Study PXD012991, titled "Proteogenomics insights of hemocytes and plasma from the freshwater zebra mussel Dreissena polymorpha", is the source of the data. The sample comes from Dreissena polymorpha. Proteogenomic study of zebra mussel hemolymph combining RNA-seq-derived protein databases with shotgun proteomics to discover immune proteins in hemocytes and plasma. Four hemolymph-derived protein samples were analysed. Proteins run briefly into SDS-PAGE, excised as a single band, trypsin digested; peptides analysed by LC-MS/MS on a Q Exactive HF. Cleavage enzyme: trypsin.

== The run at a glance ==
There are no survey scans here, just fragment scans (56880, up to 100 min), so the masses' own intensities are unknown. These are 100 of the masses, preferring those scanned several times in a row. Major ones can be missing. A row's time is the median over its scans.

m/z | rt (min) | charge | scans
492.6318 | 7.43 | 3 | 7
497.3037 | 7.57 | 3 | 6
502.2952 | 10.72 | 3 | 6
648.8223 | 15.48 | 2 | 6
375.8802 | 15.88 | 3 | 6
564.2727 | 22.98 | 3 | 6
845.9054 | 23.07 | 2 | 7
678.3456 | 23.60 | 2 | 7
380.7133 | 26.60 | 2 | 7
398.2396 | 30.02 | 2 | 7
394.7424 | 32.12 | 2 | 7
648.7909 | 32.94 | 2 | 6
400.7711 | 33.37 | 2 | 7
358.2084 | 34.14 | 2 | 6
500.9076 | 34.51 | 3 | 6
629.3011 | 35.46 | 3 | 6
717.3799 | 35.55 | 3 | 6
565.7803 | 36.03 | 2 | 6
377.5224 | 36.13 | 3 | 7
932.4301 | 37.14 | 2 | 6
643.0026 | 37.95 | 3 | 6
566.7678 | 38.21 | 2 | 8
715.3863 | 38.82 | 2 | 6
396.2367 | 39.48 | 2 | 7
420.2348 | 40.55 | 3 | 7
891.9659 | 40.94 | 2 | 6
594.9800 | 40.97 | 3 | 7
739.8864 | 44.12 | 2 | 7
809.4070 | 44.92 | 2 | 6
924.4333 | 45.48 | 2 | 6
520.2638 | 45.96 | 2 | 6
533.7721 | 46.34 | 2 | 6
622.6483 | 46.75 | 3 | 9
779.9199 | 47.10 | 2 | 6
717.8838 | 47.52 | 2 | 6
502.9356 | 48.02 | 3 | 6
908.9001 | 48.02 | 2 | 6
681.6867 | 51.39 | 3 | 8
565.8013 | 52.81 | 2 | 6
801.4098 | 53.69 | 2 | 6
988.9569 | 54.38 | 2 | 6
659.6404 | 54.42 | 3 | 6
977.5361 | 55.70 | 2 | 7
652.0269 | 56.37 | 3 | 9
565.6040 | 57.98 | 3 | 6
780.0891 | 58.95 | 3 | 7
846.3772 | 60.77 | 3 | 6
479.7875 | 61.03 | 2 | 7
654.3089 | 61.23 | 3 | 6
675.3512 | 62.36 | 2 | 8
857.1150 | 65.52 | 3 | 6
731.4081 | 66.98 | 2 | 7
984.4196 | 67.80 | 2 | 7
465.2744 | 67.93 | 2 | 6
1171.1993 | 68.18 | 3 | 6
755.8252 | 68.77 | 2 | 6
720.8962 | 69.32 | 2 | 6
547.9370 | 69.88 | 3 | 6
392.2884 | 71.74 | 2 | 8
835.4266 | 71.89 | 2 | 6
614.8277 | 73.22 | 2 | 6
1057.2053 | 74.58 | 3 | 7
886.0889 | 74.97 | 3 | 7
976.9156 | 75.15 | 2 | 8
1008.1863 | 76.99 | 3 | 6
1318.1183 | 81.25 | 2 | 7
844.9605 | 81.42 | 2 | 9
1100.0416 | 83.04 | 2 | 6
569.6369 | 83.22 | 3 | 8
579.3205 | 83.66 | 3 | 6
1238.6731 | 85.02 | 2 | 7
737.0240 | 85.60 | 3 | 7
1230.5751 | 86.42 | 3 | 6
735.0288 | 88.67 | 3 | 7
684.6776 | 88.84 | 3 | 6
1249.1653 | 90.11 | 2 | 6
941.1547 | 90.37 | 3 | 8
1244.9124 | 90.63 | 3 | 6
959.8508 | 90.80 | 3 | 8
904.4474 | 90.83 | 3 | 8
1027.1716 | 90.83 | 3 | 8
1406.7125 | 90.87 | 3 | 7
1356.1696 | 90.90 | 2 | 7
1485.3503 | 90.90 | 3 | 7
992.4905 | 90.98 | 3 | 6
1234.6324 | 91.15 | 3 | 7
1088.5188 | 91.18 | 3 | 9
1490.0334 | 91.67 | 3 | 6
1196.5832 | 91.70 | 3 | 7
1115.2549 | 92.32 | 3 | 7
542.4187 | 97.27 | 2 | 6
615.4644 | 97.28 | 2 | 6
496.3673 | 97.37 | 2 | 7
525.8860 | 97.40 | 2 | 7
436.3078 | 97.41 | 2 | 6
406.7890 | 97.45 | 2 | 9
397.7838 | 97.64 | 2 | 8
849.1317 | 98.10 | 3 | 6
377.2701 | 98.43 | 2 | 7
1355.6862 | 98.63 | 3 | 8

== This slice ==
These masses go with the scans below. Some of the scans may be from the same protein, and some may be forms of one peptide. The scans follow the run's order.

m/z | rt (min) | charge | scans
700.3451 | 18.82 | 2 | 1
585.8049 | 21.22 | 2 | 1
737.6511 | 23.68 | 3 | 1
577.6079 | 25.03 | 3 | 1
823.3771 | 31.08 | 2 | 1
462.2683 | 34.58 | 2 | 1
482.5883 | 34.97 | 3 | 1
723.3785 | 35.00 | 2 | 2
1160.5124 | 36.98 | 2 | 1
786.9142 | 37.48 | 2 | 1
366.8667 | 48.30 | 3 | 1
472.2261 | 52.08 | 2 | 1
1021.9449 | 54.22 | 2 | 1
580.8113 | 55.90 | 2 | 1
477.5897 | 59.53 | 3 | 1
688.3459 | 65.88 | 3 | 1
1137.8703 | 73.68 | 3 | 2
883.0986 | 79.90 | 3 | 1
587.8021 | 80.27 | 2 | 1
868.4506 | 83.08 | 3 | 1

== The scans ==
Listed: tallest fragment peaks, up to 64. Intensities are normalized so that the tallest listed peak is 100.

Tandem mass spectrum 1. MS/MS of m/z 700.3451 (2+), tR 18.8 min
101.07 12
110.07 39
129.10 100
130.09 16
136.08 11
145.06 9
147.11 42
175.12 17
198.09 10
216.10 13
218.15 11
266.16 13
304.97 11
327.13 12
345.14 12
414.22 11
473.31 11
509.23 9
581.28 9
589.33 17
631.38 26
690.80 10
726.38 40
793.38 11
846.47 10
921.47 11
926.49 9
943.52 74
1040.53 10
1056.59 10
Marked peaks: 147.11 y1, 218.15 y2, 726.38 y6, 926.49 y8, 1040.53 y9, 145.06 b2, 129.10 y1-H2O, 130.09 y1-NH3, 509.23 HEEL internal, 101.07 Imm-Q, 110.07 Imm-H
Putative IDs:
  GSSQNTVHEELAK	99%
Protein: Dedicator of cytokinesis protein 9 (DPMN_132280, A0A9D4JDN0)

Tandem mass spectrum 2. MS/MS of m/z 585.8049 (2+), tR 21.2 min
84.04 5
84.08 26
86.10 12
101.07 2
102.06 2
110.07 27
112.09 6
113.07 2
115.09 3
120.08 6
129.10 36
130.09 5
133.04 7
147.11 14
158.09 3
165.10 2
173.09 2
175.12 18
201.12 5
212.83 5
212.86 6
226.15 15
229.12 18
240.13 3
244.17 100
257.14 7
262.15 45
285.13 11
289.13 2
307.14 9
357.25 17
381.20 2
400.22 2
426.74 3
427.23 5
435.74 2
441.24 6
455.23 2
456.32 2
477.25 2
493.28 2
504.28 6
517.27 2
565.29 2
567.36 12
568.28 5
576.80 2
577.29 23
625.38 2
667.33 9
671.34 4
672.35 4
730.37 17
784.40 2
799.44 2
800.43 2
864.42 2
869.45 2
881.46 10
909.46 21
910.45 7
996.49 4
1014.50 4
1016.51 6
Marked peaks: 175.12 y1, 262.15 y2, 504.28 y4, 730.37 y6, 517.27 y8²⁺, 285.13 b2, 441.24 b3, 667.33 b5, 909.46 b7, 455.23 b7²⁺, 996.49 b8, 158.09 y1-NH3, 869.45 y7-NH3, 1016.51 y8-NH3, 257.14 a2, 881.46 a7, 576.80 precursor-H2O²⁺, 577.29 precursor-NH3²⁺, 84.04 Imm-E-H2O, 86.10 Imm-L/I, 102.06 Imm-E, 110.07 Imm-H, 112.09 Imm-R-NH3, 120.08 Imm-F
Putative IDs:
  HFRPEIESR	99%
Protein: NADH dehydrogenase [ubiquinone] flavoprotein 1, mitochondrial (DPMN_073525, A0A9D4BZA5)

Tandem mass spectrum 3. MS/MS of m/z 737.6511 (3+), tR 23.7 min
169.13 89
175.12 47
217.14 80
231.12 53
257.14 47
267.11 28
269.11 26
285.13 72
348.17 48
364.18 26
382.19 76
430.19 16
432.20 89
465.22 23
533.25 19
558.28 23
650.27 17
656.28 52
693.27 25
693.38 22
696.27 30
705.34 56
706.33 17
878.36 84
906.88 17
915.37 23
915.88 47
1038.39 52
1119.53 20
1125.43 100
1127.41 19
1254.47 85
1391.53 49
Marked peaks: 175.12 y1, 432.20 y3, 533.25 y4, 693.27 y5, 878.36 y7, 1038.39 y8, 1125.43 y9, 1254.47 y10, 1391.53 y11, 696.27 y11²⁺, 915.37 y14²⁺, 656.28 y15³⁺, 382.19 b3, 906.88 y14-NH3²⁺, 364.18 b3-H2O, 217.14 a2, 257.14 HF-CO internal, 267.11 HE internal, 269.11 MH internal, 285.13 HF internal, 915.88 y14²⁺ M+1
Putative IDs:
  LMHFYKHESC(+57.02)GQC(+57.02)TPC(+57.02)R	99%
Protein: NADH dehydrogenase [ubiquinone] flavoprotein 1, mitochondrial (DPMN_073525, A0A9D4BZA5)

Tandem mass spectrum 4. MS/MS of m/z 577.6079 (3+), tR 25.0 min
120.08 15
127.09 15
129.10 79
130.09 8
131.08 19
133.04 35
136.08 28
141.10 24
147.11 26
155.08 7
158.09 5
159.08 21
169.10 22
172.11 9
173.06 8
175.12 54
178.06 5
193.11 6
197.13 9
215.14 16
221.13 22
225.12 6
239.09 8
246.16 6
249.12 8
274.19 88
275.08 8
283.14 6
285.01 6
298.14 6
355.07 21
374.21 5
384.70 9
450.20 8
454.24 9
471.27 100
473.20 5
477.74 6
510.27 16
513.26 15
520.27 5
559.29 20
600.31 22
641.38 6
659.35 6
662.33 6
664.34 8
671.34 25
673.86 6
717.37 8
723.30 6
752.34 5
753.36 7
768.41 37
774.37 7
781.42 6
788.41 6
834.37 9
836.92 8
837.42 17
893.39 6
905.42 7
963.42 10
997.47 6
Marked peaks: 175.12 y1, 374.21 y3, 471.27 y4, 600.31 y5, 671.34 y6, 768.41 y7, 384.70 y7²⁺, 173.06 b2, 834.37 b7, 963.42 b8, 158.09 y1-NH3, 454.24 y4-NH3, 473.20 b8-H2O²⁺, 298.14 EPA internal, 120.08 Imm-F
Putative IDs:
  GDDDRFKEPAEPAQR	99%
Protein: Probable ATP-dependent RNA helicase DDX23 (DPMN_064711, A0A9D4CCQ5)

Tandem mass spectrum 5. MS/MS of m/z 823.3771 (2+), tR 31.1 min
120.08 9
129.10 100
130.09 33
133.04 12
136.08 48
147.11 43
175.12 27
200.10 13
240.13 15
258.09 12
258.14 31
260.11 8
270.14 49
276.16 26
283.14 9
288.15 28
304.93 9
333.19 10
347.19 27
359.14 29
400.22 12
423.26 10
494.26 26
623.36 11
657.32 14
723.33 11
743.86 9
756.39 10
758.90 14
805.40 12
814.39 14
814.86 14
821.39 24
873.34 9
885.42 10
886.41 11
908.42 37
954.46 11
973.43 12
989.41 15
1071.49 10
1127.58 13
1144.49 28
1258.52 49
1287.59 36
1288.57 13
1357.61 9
Marked peaks: 175.12 y1, 333.19 y3, 723.33 y7, 886.41 y8, 973.43 y9, 1144.49 y11, 1258.52 y12, 1357.61 y13, 288.15 b3, 270.14 b3-H2O, 136.08 Imm-Y
Putative IDs:
  SSLVNGNSYSSSEGTR with an M+1 precursor	99%
Protein: Ras GTPase-activating protein nGAP (DPMN_151703, A0A9D4FFV1)

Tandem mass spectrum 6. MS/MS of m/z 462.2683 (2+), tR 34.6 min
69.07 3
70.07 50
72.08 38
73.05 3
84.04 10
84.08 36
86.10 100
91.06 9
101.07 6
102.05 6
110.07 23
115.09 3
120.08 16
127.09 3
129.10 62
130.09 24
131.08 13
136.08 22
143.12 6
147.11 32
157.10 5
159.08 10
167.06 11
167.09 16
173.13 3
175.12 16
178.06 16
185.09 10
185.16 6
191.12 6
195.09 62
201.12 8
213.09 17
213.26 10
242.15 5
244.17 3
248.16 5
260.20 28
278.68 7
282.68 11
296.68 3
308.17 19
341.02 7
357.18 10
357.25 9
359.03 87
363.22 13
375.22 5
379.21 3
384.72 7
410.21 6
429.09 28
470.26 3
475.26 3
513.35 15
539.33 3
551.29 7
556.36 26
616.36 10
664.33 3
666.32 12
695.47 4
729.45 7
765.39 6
Marked peaks: 147.11 y1, 260.20 y2, 375.22 y3, 616.36 y6, 729.45 y7, 195.09 b2, 308.17 b3, 379.21 b4, 664.33 b7, 129.10 y1-H2O, 130.09 y1-NH3, 167.09 a2, 242.15 IAG internal, 357.18 AGID internal, 84.08 Imm-K-NH3, 86.10 Imm-L/I, 110.07 Imm-H
Putative IDs:
  GHIAGIDIK	99%
Protein: Probable ATP-dependent RNA helicase DDX23 (DPMN_064711, A0A9D4CCQ5)

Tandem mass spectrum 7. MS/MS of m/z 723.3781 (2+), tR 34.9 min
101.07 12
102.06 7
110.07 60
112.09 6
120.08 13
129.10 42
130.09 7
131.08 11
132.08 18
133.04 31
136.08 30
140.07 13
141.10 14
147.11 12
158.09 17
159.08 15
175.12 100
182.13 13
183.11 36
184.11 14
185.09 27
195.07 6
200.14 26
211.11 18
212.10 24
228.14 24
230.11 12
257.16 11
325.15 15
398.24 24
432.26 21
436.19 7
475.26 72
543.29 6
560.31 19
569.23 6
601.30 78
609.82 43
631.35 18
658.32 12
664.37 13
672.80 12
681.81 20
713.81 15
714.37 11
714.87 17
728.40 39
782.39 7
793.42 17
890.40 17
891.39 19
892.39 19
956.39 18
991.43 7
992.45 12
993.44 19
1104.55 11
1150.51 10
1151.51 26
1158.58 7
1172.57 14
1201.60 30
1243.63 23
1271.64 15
Marked peaks: 175.12 y1, 664.37 y6, 793.42 y7, 475.26 y8²⁺, 609.82 y11²⁺, 228.14 b2, 782.39 b7, 1172.57 b11, 1271.64 b12, 158.09 y1-NH3, 257.16 y2-NH3, 1104.55 y10-NH3, 1201.60 y11-NH3, 601.30 y11-NH3²⁺, 658.32 y12-NH3²⁺, 211.11 b2-NH3, 200.14 a2, 714.37 precursor-H2O²⁺, 714.87 precursor-NH3²⁺, 184.11 NP-CO internal, 212.10 NP internal, 102.06 Imm-E, 112.09 Imm-R-NH3, 136.08 Imm-Y
Putative IDs:
  INPGDREVAGYVR	99%
Protein: Carboxypeptidase (DPMN_057838, A0A9D4C0Z6)

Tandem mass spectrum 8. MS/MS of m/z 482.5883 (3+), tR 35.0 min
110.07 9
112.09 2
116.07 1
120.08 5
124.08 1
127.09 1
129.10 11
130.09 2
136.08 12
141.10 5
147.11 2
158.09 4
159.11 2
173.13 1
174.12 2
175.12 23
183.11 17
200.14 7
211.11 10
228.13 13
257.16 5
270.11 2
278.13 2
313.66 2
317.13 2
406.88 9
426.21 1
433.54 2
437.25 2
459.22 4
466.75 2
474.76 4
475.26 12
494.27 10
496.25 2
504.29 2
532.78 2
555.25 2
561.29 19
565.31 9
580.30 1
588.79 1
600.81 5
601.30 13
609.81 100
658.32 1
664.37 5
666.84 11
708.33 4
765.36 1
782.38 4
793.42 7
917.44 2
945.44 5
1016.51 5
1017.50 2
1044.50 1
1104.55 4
Same neutral mass as scan 7, at another charge and at about the same time. Shared peaks include that scan's b2, b7, y1, y6, y7, y8²⁺ and y11²⁺.
Marked peaks: 175.12 y1, 437.25 y3, 494.27 y4, 565.31 y5, 664.37 y6, 793.42 y7, 475.26 y8²⁺, 532.78 y9²⁺, 561.29 y10²⁺, 609.81 y11²⁺, 406.88 y11³⁺, 666.84 y12²⁺, 228.13 b2, 782.38 b7, 158.09 y1-NH3, 257.16 y2-NH3, 466.75 y8-NH3²⁺, 1104.55 y10-NH3, 600.81 y11-H2O²⁺, 601.30 y11-NH3²⁺, 658.32 y12-NH3²⁺, 211.11 b2-NH3, 765.36 b7-NH3, 496.25 b10-H2O²⁺, 200.14 a2, 270.11 PGD internal, 426.21 PGDR internal, 555.25 PGDRE internal, 112.09 Imm-R-NH3, 136.08 Imm-Y
Putative IDs:
  INPGDREVAGYVR	99%
Protein: Carboxypeptidase (DPMN_057838, A0A9D4C0Z6)

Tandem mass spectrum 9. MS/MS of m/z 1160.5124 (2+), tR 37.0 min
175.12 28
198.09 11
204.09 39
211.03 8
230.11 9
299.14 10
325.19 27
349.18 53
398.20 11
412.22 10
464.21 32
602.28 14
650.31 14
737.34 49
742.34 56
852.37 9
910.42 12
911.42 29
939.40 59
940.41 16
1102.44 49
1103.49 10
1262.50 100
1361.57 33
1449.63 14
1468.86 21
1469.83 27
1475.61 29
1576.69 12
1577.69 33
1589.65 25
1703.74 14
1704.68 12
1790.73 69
Marked peaks: 175.12 y1, 349.18 y3, 464.21 y4, 650.31 y6, 737.34 y7, 852.37 y8, 939.40 y9, 1262.50 y11, 1361.57 y12, 1475.61 y13, 1589.65 y14, 1790.73 y16, 325.19 b3-H2O, 412.22 b4-H2O, 1449.63 b13-H2O, 230.11 TQ internal
Putative IDs:
  ITQSVSNNNVC(+57.02)YSDSSVDSSR with an M+1 precursor	99%
Protein: Ras GTPase-activating protein nGAP (DPMN_151703, A0A9D4FFV1)

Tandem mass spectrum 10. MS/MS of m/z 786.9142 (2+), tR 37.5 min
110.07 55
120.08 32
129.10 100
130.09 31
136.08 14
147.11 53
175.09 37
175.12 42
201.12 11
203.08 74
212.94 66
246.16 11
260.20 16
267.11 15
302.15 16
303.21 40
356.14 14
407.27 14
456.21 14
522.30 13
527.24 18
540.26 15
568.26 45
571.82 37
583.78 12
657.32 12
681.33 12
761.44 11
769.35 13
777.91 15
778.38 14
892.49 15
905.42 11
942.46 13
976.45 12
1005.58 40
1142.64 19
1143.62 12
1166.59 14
Marked peaks: 147.11 y1, 260.20 y2, 407.27 y3, 522.30 y4, 892.49 y7, 1005.58 y8, 1142.64 y9, 571.82 y9²⁺, 203.08 b2, 302.15 b3, 568.26 b5, 681.33 b6, 583.78 b10²⁺, 657.32 b11²⁺, 129.10 y1-H2O, 130.09 y1-NH3, 175.09 a2, 540.26 a5, 777.91 precursor-H2O²⁺, 267.11 EH internal, 110.07 Imm-H, 120.08 Imm-F
Putative IDs:
  MAVEHIQNKDFLK	99%
Protein: Carboxypeptidase (DPMN_057838, A0A9D4C0Z6)

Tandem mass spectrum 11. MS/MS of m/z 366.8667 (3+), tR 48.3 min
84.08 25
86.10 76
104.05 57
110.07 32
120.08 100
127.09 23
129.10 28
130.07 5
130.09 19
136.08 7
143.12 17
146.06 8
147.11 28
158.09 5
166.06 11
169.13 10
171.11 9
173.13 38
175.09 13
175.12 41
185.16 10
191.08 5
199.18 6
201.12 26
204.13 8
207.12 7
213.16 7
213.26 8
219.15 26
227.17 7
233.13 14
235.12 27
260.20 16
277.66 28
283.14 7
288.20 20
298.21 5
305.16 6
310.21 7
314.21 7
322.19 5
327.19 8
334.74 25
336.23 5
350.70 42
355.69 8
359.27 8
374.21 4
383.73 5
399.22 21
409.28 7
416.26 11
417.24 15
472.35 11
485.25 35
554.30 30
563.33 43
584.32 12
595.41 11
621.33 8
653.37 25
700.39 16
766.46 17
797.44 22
Marked peaks: 175.12 y1, 416.26 y3, 563.33 y4, 700.39 y5, 350.70 y5²⁺, 797.44 y6, 399.22 y6²⁺, 171.11 b2, 158.09 y1-NH3, 143.12 a2, 207.12 PH-CO internal, 235.12 PH internal, 86.10 Imm-L/I, 104.05 Imm-M, 110.07 Imm-H, 120.08 Imm-F
Putative IDs:
  VAMPHFLQR	98%
Protein: Ras GTPase-activating protein nGAP (DPMN_151703, A0A9D4FFV1)

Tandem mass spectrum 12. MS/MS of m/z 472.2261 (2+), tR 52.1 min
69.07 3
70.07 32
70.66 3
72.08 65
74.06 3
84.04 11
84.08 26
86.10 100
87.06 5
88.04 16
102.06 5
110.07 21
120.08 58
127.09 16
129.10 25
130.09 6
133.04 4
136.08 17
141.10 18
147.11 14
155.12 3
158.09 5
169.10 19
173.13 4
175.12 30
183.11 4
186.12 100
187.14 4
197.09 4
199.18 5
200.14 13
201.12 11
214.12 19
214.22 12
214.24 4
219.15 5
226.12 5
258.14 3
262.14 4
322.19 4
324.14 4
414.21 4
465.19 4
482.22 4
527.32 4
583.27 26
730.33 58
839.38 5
Marked peaks: 175.12 y1, 322.19 y2, 482.22 y3, 583.27 y4, 730.33 y5, 214.12 b2, 158.09 y1-NH3, 465.19 y3-NH3, 197.09 b2-NH3, 87.06 a1, 186.12 a2, 72.08 Imm-V, 74.06 Imm-T, 120.08 Imm-F, 133.04 Imm-C(cam)
Putative IDs:
  NVFTC(+57.02)FR	99%
Protein: Ras GTPase-activating protein nGAP (DPMN_151703, A0A9D4FFV1)

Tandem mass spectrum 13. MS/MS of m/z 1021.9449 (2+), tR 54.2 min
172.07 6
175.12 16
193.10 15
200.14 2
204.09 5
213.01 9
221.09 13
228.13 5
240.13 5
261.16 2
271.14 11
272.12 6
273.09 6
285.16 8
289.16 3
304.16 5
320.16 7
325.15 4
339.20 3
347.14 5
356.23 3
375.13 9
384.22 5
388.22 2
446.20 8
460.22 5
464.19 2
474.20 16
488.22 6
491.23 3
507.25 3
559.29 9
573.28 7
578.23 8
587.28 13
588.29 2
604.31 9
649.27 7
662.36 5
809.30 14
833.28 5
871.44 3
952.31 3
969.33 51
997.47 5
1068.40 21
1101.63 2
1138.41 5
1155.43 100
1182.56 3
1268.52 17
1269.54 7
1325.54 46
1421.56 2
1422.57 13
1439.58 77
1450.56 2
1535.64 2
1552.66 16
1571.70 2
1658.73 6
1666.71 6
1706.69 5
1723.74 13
Marked peaks: 175.12 y1, 304.16 y2, 464.19 y3, 578.23 y4, 649.27 y5, 809.30 y6, 969.33 y7, 1068.40 y8, 1155.43 y9, 1268.52 y10, 1325.54 y11, 1439.58 y12, 1552.66 y13, 1666.71 y14, 1723.74 y15, 221.09 b2, 320.16 b3, 491.23 b5, 604.31 b6, 952.31 y7-NH3, 1138.41 y9-NH3, 1421.56 y12-H2O, 1535.64 y13-NH3, 474.20 b5-NH3, 587.28 b6-NH3, 193.10 a2, 172.07 GN internal, 200.14 NI-CO internal, 228.13 NI internal, 271.14 VGN internal, 285.16 GNI internal, 347.14 SVC(+57.02) internal, 384.22 VGNI internal
Putative IDs:
  GYVGNINGISVC(+57.02)C(+57.02)ANC(+57.02)ER	99%
Protein: Uncharacterized protein (DPMN_076850, A0A9D4BMS3)

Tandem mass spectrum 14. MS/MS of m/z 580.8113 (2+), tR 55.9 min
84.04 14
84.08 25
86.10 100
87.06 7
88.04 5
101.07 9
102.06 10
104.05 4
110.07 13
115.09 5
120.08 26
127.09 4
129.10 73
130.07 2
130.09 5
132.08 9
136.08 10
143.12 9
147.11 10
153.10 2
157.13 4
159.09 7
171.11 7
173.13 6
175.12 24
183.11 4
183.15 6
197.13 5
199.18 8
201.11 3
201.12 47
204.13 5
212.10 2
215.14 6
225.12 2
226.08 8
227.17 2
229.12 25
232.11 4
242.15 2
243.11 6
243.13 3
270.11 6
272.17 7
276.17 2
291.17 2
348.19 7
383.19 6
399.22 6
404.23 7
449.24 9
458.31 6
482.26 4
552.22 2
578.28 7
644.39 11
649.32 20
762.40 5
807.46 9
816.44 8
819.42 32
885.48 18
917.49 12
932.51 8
Marked peaks: 147.11 y1, 204.13 y2, 291.17 y3, 348.19 y4, 449.24 y5, 578.28 y6, 649.32 y7, 762.40 y8, 819.42 y9, 932.51 y10, 229.12 b2, 399.22 b4, 129.10 y1-H2O, 130.09 y1-NH3, 88.04 a1, 201.12 a2, 143.12 IG-CO internal, 171.11 IG internal, 199.18 II-CO internal, 227.17 II internal, 242.15 GIA internal, 84.04 Imm-E-H2O, 84.08 Imm-K-NH3, 86.10 Imm-L/I, 102.06 Imm-E
Putative IDs:
  DIIGIAETGSGK	99%
Protein: Probable ATP-dependent RNA helicase DDX23 (DPMN_064711, A0A9D4CCQ5)

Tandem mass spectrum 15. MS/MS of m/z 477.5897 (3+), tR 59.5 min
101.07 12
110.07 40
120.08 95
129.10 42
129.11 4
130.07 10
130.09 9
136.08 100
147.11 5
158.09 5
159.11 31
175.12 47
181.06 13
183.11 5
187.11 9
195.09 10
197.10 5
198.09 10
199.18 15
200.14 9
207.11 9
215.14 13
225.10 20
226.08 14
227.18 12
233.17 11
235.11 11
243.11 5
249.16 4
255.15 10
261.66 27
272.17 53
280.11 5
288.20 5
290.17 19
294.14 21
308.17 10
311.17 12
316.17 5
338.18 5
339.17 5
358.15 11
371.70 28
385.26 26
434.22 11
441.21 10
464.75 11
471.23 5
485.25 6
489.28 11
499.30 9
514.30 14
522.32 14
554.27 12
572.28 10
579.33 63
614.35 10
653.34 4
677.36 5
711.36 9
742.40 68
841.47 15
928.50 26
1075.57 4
Marked peaks: 175.12 y1, 272.17 y2, 385.26 y3, 522.32 y4, 261.66 y4²⁺, 579.33 y5, 290.17 y5²⁺, 742.40 y6, 371.70 y6²⁺, 841.47 y7, 928.50 y8, 464.75 y8²⁺, 1075.57 y9, 243.11 b2, 158.09 y1-NH3, 255.15 y2-NH3, 225.10 b2-H2O, 226.08 b2-NH3, 338.18 b3-H2O, 339.17 b3-NH3, 485.25 b4-H2O, 572.28 b5-H2O, 101.07 a1, 159.11 SV-CO internal, 187.11 SV internal, 195.09 GH internal, 207.11 FS-CO internal, 235.11 FS internal, 308.17 GHI internal, 358.15 YGH internal, 471.23 YGHI internal, 110.07 Imm-H, 120.08 Imm-F, 129.11 Imm-R, 136.08 Imm-Y
Putative IDs:
  QNLFSVYGHIPR	99%
Protein: Dedicator of cytokinesis protein 9 (DPMN_132280, A0A9D4JDN0)

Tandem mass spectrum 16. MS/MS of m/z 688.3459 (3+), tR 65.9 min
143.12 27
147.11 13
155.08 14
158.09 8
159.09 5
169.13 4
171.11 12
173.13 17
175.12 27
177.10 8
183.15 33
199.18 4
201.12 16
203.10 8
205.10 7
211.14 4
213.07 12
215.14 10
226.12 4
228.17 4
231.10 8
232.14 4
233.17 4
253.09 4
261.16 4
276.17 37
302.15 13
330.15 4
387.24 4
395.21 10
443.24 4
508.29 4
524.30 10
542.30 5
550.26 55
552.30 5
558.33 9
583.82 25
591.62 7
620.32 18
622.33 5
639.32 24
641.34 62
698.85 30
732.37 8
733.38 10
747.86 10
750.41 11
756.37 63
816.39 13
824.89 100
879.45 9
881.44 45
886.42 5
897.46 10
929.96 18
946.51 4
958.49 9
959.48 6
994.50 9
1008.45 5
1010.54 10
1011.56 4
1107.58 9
Marked peaks: 175.12 y1, 232.14 y2, 395.21 y3, 508.29 y4, 622.33 y5, 897.46 y7, 1010.54 y8, 583.82 y9²⁺, 641.34 y10²⁺, 698.85 y11²⁺, 756.37 y12²⁺, 824.89 y13²⁺, 881.44 y14²⁺, 929.96 y15²⁺, 958.49 y16²⁺, 639.32 y16³⁺, 205.10 b2, 302.15 b3, 552.30 b5, 158.09 y1-NH3, 747.86 y12-NH3²⁺, 816.39 y13-NH3²⁺, 177.10 a2, 524.30 a5, 155.08 GP internal, 183.15 PL-CO internal, 211.14 PL internal, 233.17 IF-CO internal, 253.09 HD internal, 261.16 IF internal
Putative IDs:
  FGPLHDDDRIFQNLYGR	90%
Protein: NADH dehydrogenase [ubiquinone] flavoprotein 1, mitochondrial (DPMN_073525, A0A9D4BZA5)

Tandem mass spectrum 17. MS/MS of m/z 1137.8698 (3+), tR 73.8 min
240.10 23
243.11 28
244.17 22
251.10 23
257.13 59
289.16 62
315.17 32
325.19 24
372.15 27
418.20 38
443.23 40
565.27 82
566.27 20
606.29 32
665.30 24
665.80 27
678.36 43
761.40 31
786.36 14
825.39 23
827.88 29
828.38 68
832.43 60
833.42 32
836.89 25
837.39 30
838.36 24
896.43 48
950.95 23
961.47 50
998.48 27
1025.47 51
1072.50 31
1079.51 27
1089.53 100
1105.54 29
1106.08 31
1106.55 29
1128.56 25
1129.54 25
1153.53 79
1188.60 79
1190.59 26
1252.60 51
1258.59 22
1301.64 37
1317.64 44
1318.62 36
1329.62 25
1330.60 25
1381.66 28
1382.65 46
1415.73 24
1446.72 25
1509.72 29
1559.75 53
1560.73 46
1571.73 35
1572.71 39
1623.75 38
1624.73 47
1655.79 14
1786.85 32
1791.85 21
Marked peaks: no ion series assigned
Putative IDs: unknown

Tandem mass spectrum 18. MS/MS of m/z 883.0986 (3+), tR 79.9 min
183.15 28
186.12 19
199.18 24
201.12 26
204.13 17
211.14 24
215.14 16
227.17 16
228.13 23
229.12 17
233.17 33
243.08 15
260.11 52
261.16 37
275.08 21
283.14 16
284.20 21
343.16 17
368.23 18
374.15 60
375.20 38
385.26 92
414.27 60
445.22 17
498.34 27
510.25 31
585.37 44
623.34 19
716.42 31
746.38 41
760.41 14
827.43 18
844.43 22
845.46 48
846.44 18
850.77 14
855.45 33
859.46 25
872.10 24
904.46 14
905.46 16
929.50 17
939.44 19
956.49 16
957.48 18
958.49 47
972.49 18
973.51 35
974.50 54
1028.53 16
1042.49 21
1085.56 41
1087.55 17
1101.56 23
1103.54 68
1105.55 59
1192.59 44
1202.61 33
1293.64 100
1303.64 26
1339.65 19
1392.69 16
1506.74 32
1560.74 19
Marked peaks: 385.26 y3, 498.34 y4, 585.37 y5, 716.42 y6, 845.46 y7, 974.50 y8, 1103.54 y9, 1202.61 y10, 1303.64 y11, 1560.74 y13, 261.16 b2, 375.20 b3, 760.41 b7, 859.46 b8, 973.51 b9, 1087.55 b10, 368.23 y3-NH3, 827.43 y7-H2O, 957.48 y8-NH3, 956.49 b9-NH3, 233.17 a2
Putative IDs:
  LFNISGQVNNPC(+57.02)TVEEEMSIPLR	99%
Protein: NADH dehydrogenase [ubiquinone] flavoprotein 1, mitochondrial (DPMN_073525, A0A9D4BZA5)

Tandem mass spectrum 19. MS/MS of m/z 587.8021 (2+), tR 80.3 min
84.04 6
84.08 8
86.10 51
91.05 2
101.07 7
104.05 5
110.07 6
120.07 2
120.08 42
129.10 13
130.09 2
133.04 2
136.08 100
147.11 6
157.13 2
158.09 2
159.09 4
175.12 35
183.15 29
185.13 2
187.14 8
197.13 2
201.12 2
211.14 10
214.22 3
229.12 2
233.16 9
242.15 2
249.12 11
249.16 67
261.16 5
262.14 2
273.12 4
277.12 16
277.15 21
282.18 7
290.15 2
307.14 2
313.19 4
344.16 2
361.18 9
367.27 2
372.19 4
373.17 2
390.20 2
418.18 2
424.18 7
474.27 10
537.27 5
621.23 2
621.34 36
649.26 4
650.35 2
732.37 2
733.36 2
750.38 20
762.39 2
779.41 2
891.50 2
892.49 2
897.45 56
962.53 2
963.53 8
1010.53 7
Marked peaks: 175.12 y1, 290.15 y2, 361.18 y3, 474.27 y4, 621.34 y5, 750.38 y6, 897.45 y7, 1010.53 y8, 277.15 b2, 158.09 y1-NH3, 273.12 y2-NH3, 344.16 y3-NH3, 732.37 y6-H2O, 733.36 y6-NH3, 249.16 a2, 157.13 LA-CO internal, 185.13 LA internal, 233.16 LF-CO internal, 249.12 FE-CO internal, 261.16 LF internal, 277.12 FE internal, 372.19 LFE-H2O internal, 390.20 LFE internal, 424.18 FEF internal, 537.27 LFEF internal, 84.04 Imm-E-H2O, 86.10 Imm-L/I, 120.08 Imm-F, 136.08 Imm-Y
Putative IDs:
  YLFEFLADR with an M+1 precursor	99%
Protein: Interferon-related developmental regulator 1 (DPMN_120427, A0A9D4JQ51)

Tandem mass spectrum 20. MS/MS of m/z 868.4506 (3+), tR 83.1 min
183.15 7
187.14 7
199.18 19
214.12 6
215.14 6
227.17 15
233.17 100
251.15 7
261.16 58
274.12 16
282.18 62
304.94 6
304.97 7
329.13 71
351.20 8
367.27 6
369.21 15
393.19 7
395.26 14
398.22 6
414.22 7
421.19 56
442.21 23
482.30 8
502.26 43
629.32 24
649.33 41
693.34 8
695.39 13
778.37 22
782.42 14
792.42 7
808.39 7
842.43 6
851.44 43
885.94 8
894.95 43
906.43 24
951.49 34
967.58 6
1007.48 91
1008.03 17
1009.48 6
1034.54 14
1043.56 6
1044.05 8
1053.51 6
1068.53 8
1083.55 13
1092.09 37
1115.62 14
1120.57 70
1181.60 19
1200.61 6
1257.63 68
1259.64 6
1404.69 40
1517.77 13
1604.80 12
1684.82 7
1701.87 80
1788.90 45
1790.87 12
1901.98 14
Marked peaks: 502.26 y4, 649.33 y5, 778.37 y6, 906.43 y7, 1007.48 y8, 1120.57 y9, 1257.63 y10, 629.32 y10²⁺, 1404.69 y11, 1517.77 y12, 1604.80 y13, 1701.87 y14, 851.44 y14²⁺, 1788.90 y15, 894.95 y15²⁺, 1901.98 y16, 951.49 y16²⁺, 1008.03 y17²⁺, 1043.56 y18²⁺, 1092.09 y19²⁺, 261.16 b2, 421.19 b3, 1684.82 y14-NH3, 842.43 y14-H2O²⁺, 885.94 y15-H2O²⁺, 1034.54 y18-H2O²⁺, 1083.55 y19-NH3²⁺, 233.17 a2, 393.19 a3, 187.14 LT-CO internal, 199.18 IL-CO internal, 215.14 LT internal, 227.17 IL internal, 251.15 HL internal, 274.12 LC(+57.02) internal, 282.18 PAI internal, 329.13 C(+57.02)PA internal, 442.21 LC(+57.02)PA internal, 482.30 PAILS internal, 695.39 PSLFHL internal
Putative IDs:
  FLC(+57.02)PAILSPSLFHLTQEFPTER	99%
Protein: Ras GTPase-activating protein nGAP (DPMN_151703, A0A9D4FFV1)

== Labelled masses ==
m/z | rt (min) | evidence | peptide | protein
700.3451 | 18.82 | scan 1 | GSSQNTVHEELAK | Dedicator of cytokinesis protein 9 (A0A9D4JDN0)
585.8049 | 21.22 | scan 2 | HFRPEIESR | NADH dehydrogenase [ubiquinone] flavoprotein 1, mitochondrial (A0A9D4BZA5)
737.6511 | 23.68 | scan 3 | LMHFYKHESC(+57.02)GQC(+57.02)TPC(+57.02)R | NADH dehydrogenase [ubiquinone] flavoprotein 1, mitochondrial (A0A9D4BZA5)
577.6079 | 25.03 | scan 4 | GDDDRFKEPAEPAQR | Probable ATP-dependent RNA helicase DDX23 (A0A9D4CCQ5)
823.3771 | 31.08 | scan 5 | SSLVNGNSYSSSEGTR with an M+1 precursor | Ras GTPase-activating protein nGAP (A0A9D4FFV1)
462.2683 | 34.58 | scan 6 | GHIAGIDIK | Probable ATP-dependent RNA helicase DDX23 (A0A9D4CCQ5)
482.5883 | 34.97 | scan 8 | INPGDREVAGYVR | Carboxypeptidase (A0A9D4C0Z6)
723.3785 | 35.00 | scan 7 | INPGDREVAGYVR | Carboxypeptidase (A0A9D4C0Z6)
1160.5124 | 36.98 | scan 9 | ITQSVSNNNVC(+57.02)YSDSSVDSSR with an M+1 precursor | Ras GTPase-activating protein nGAP (A0A9D4FFV1)
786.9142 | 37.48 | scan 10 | MAVEHIQNKDFLK | Carboxypeptidase (A0A9D4C0Z6)
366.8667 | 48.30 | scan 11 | VAMPHFLQR | Ras GTPase-activating protein nGAP (A0A9D4FFV1)
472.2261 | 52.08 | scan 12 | NVFTC(+57.02)FR | Ras GTPase-activating protein nGAP (A0A9D4FFV1)
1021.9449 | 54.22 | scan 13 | GYVGNINGISVC(+57.02)C(+57.02)ANC(+57.02)ER | Uncharacterized protein (A0A9D4BMS3)
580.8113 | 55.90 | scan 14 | DIIGIAETGSGK | Probable ATP-dependent RNA helicase DDX23 (A0A9D4CCQ5)
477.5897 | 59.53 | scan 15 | QNLFSVYGHIPR | Dedicator of cytokinesis protein 9 (A0A9D4JDN0)
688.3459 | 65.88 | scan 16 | FGPLHDDDRIFQNLYGR | NADH dehydrogenase [ubiquinone] flavoprotein 1, mitochondrial (A0A9D4BZA5)
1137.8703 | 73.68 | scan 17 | unknown | -
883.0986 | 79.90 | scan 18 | LFNISGQVNNPC(+57.02)TVEEEMSIPLR | NADH dehydrogenase [ubiquinone] flavoprotein 1, mitochondrial (A0A9D4BZA5)
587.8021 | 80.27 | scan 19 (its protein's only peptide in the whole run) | YLFEFLADR with an M+1 precursor | Interferon-related developmental regulator 1 (A0A9D4JQ51) (rests on one peptide)
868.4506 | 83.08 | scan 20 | FLC(+57.02)PAILSPSLFHLTQEFPTER | Ras GTPase-activating protein nGAP (A0A9D4FFV1)

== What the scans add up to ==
- Scans 1 and 15: 2 peptides of Dedicator of cytokinesis protein 9 (DPMN_132280, A0A9D4JDN0). These scans cover residues 202-213 and 813-825 of its 1537 residues.
- Scans 2, 3, 16 and 18: 4 peptides of NADH dehydrogenase [ubiquinone] flavoprotein 1, mitochondrial (DPMN_073525, A0A9D4BZA5). These scans cover residues 3-19, 247-269, 342-358 and 413-421 of its 432 residues.
- Scans 4, 6 and 14: 3 peptides of Probable ATP-dependent RNA helicase DDX23 (DPMN_064711, A0A9D4CCQ5). These scans cover residues 190-204, 278-286 and 406-417 of its 797 residues.
- Scans 5, 9, 11, 12 and 20: 5 peptides of Ras GTPase-activating protein nGAP (DPMN_151703, A0A9D4FFV1). These scans cover residues 376-384, 413-419, 443-464, 868-888 and 925-940 of its 1224 residues.
- Scans 7, 8 and 10: 2 peptides of Carboxypeptidase (DPMN_057838, A0A9D4C0Z6). These scans cover residues 277-289 and 425-437 of its 477 residues.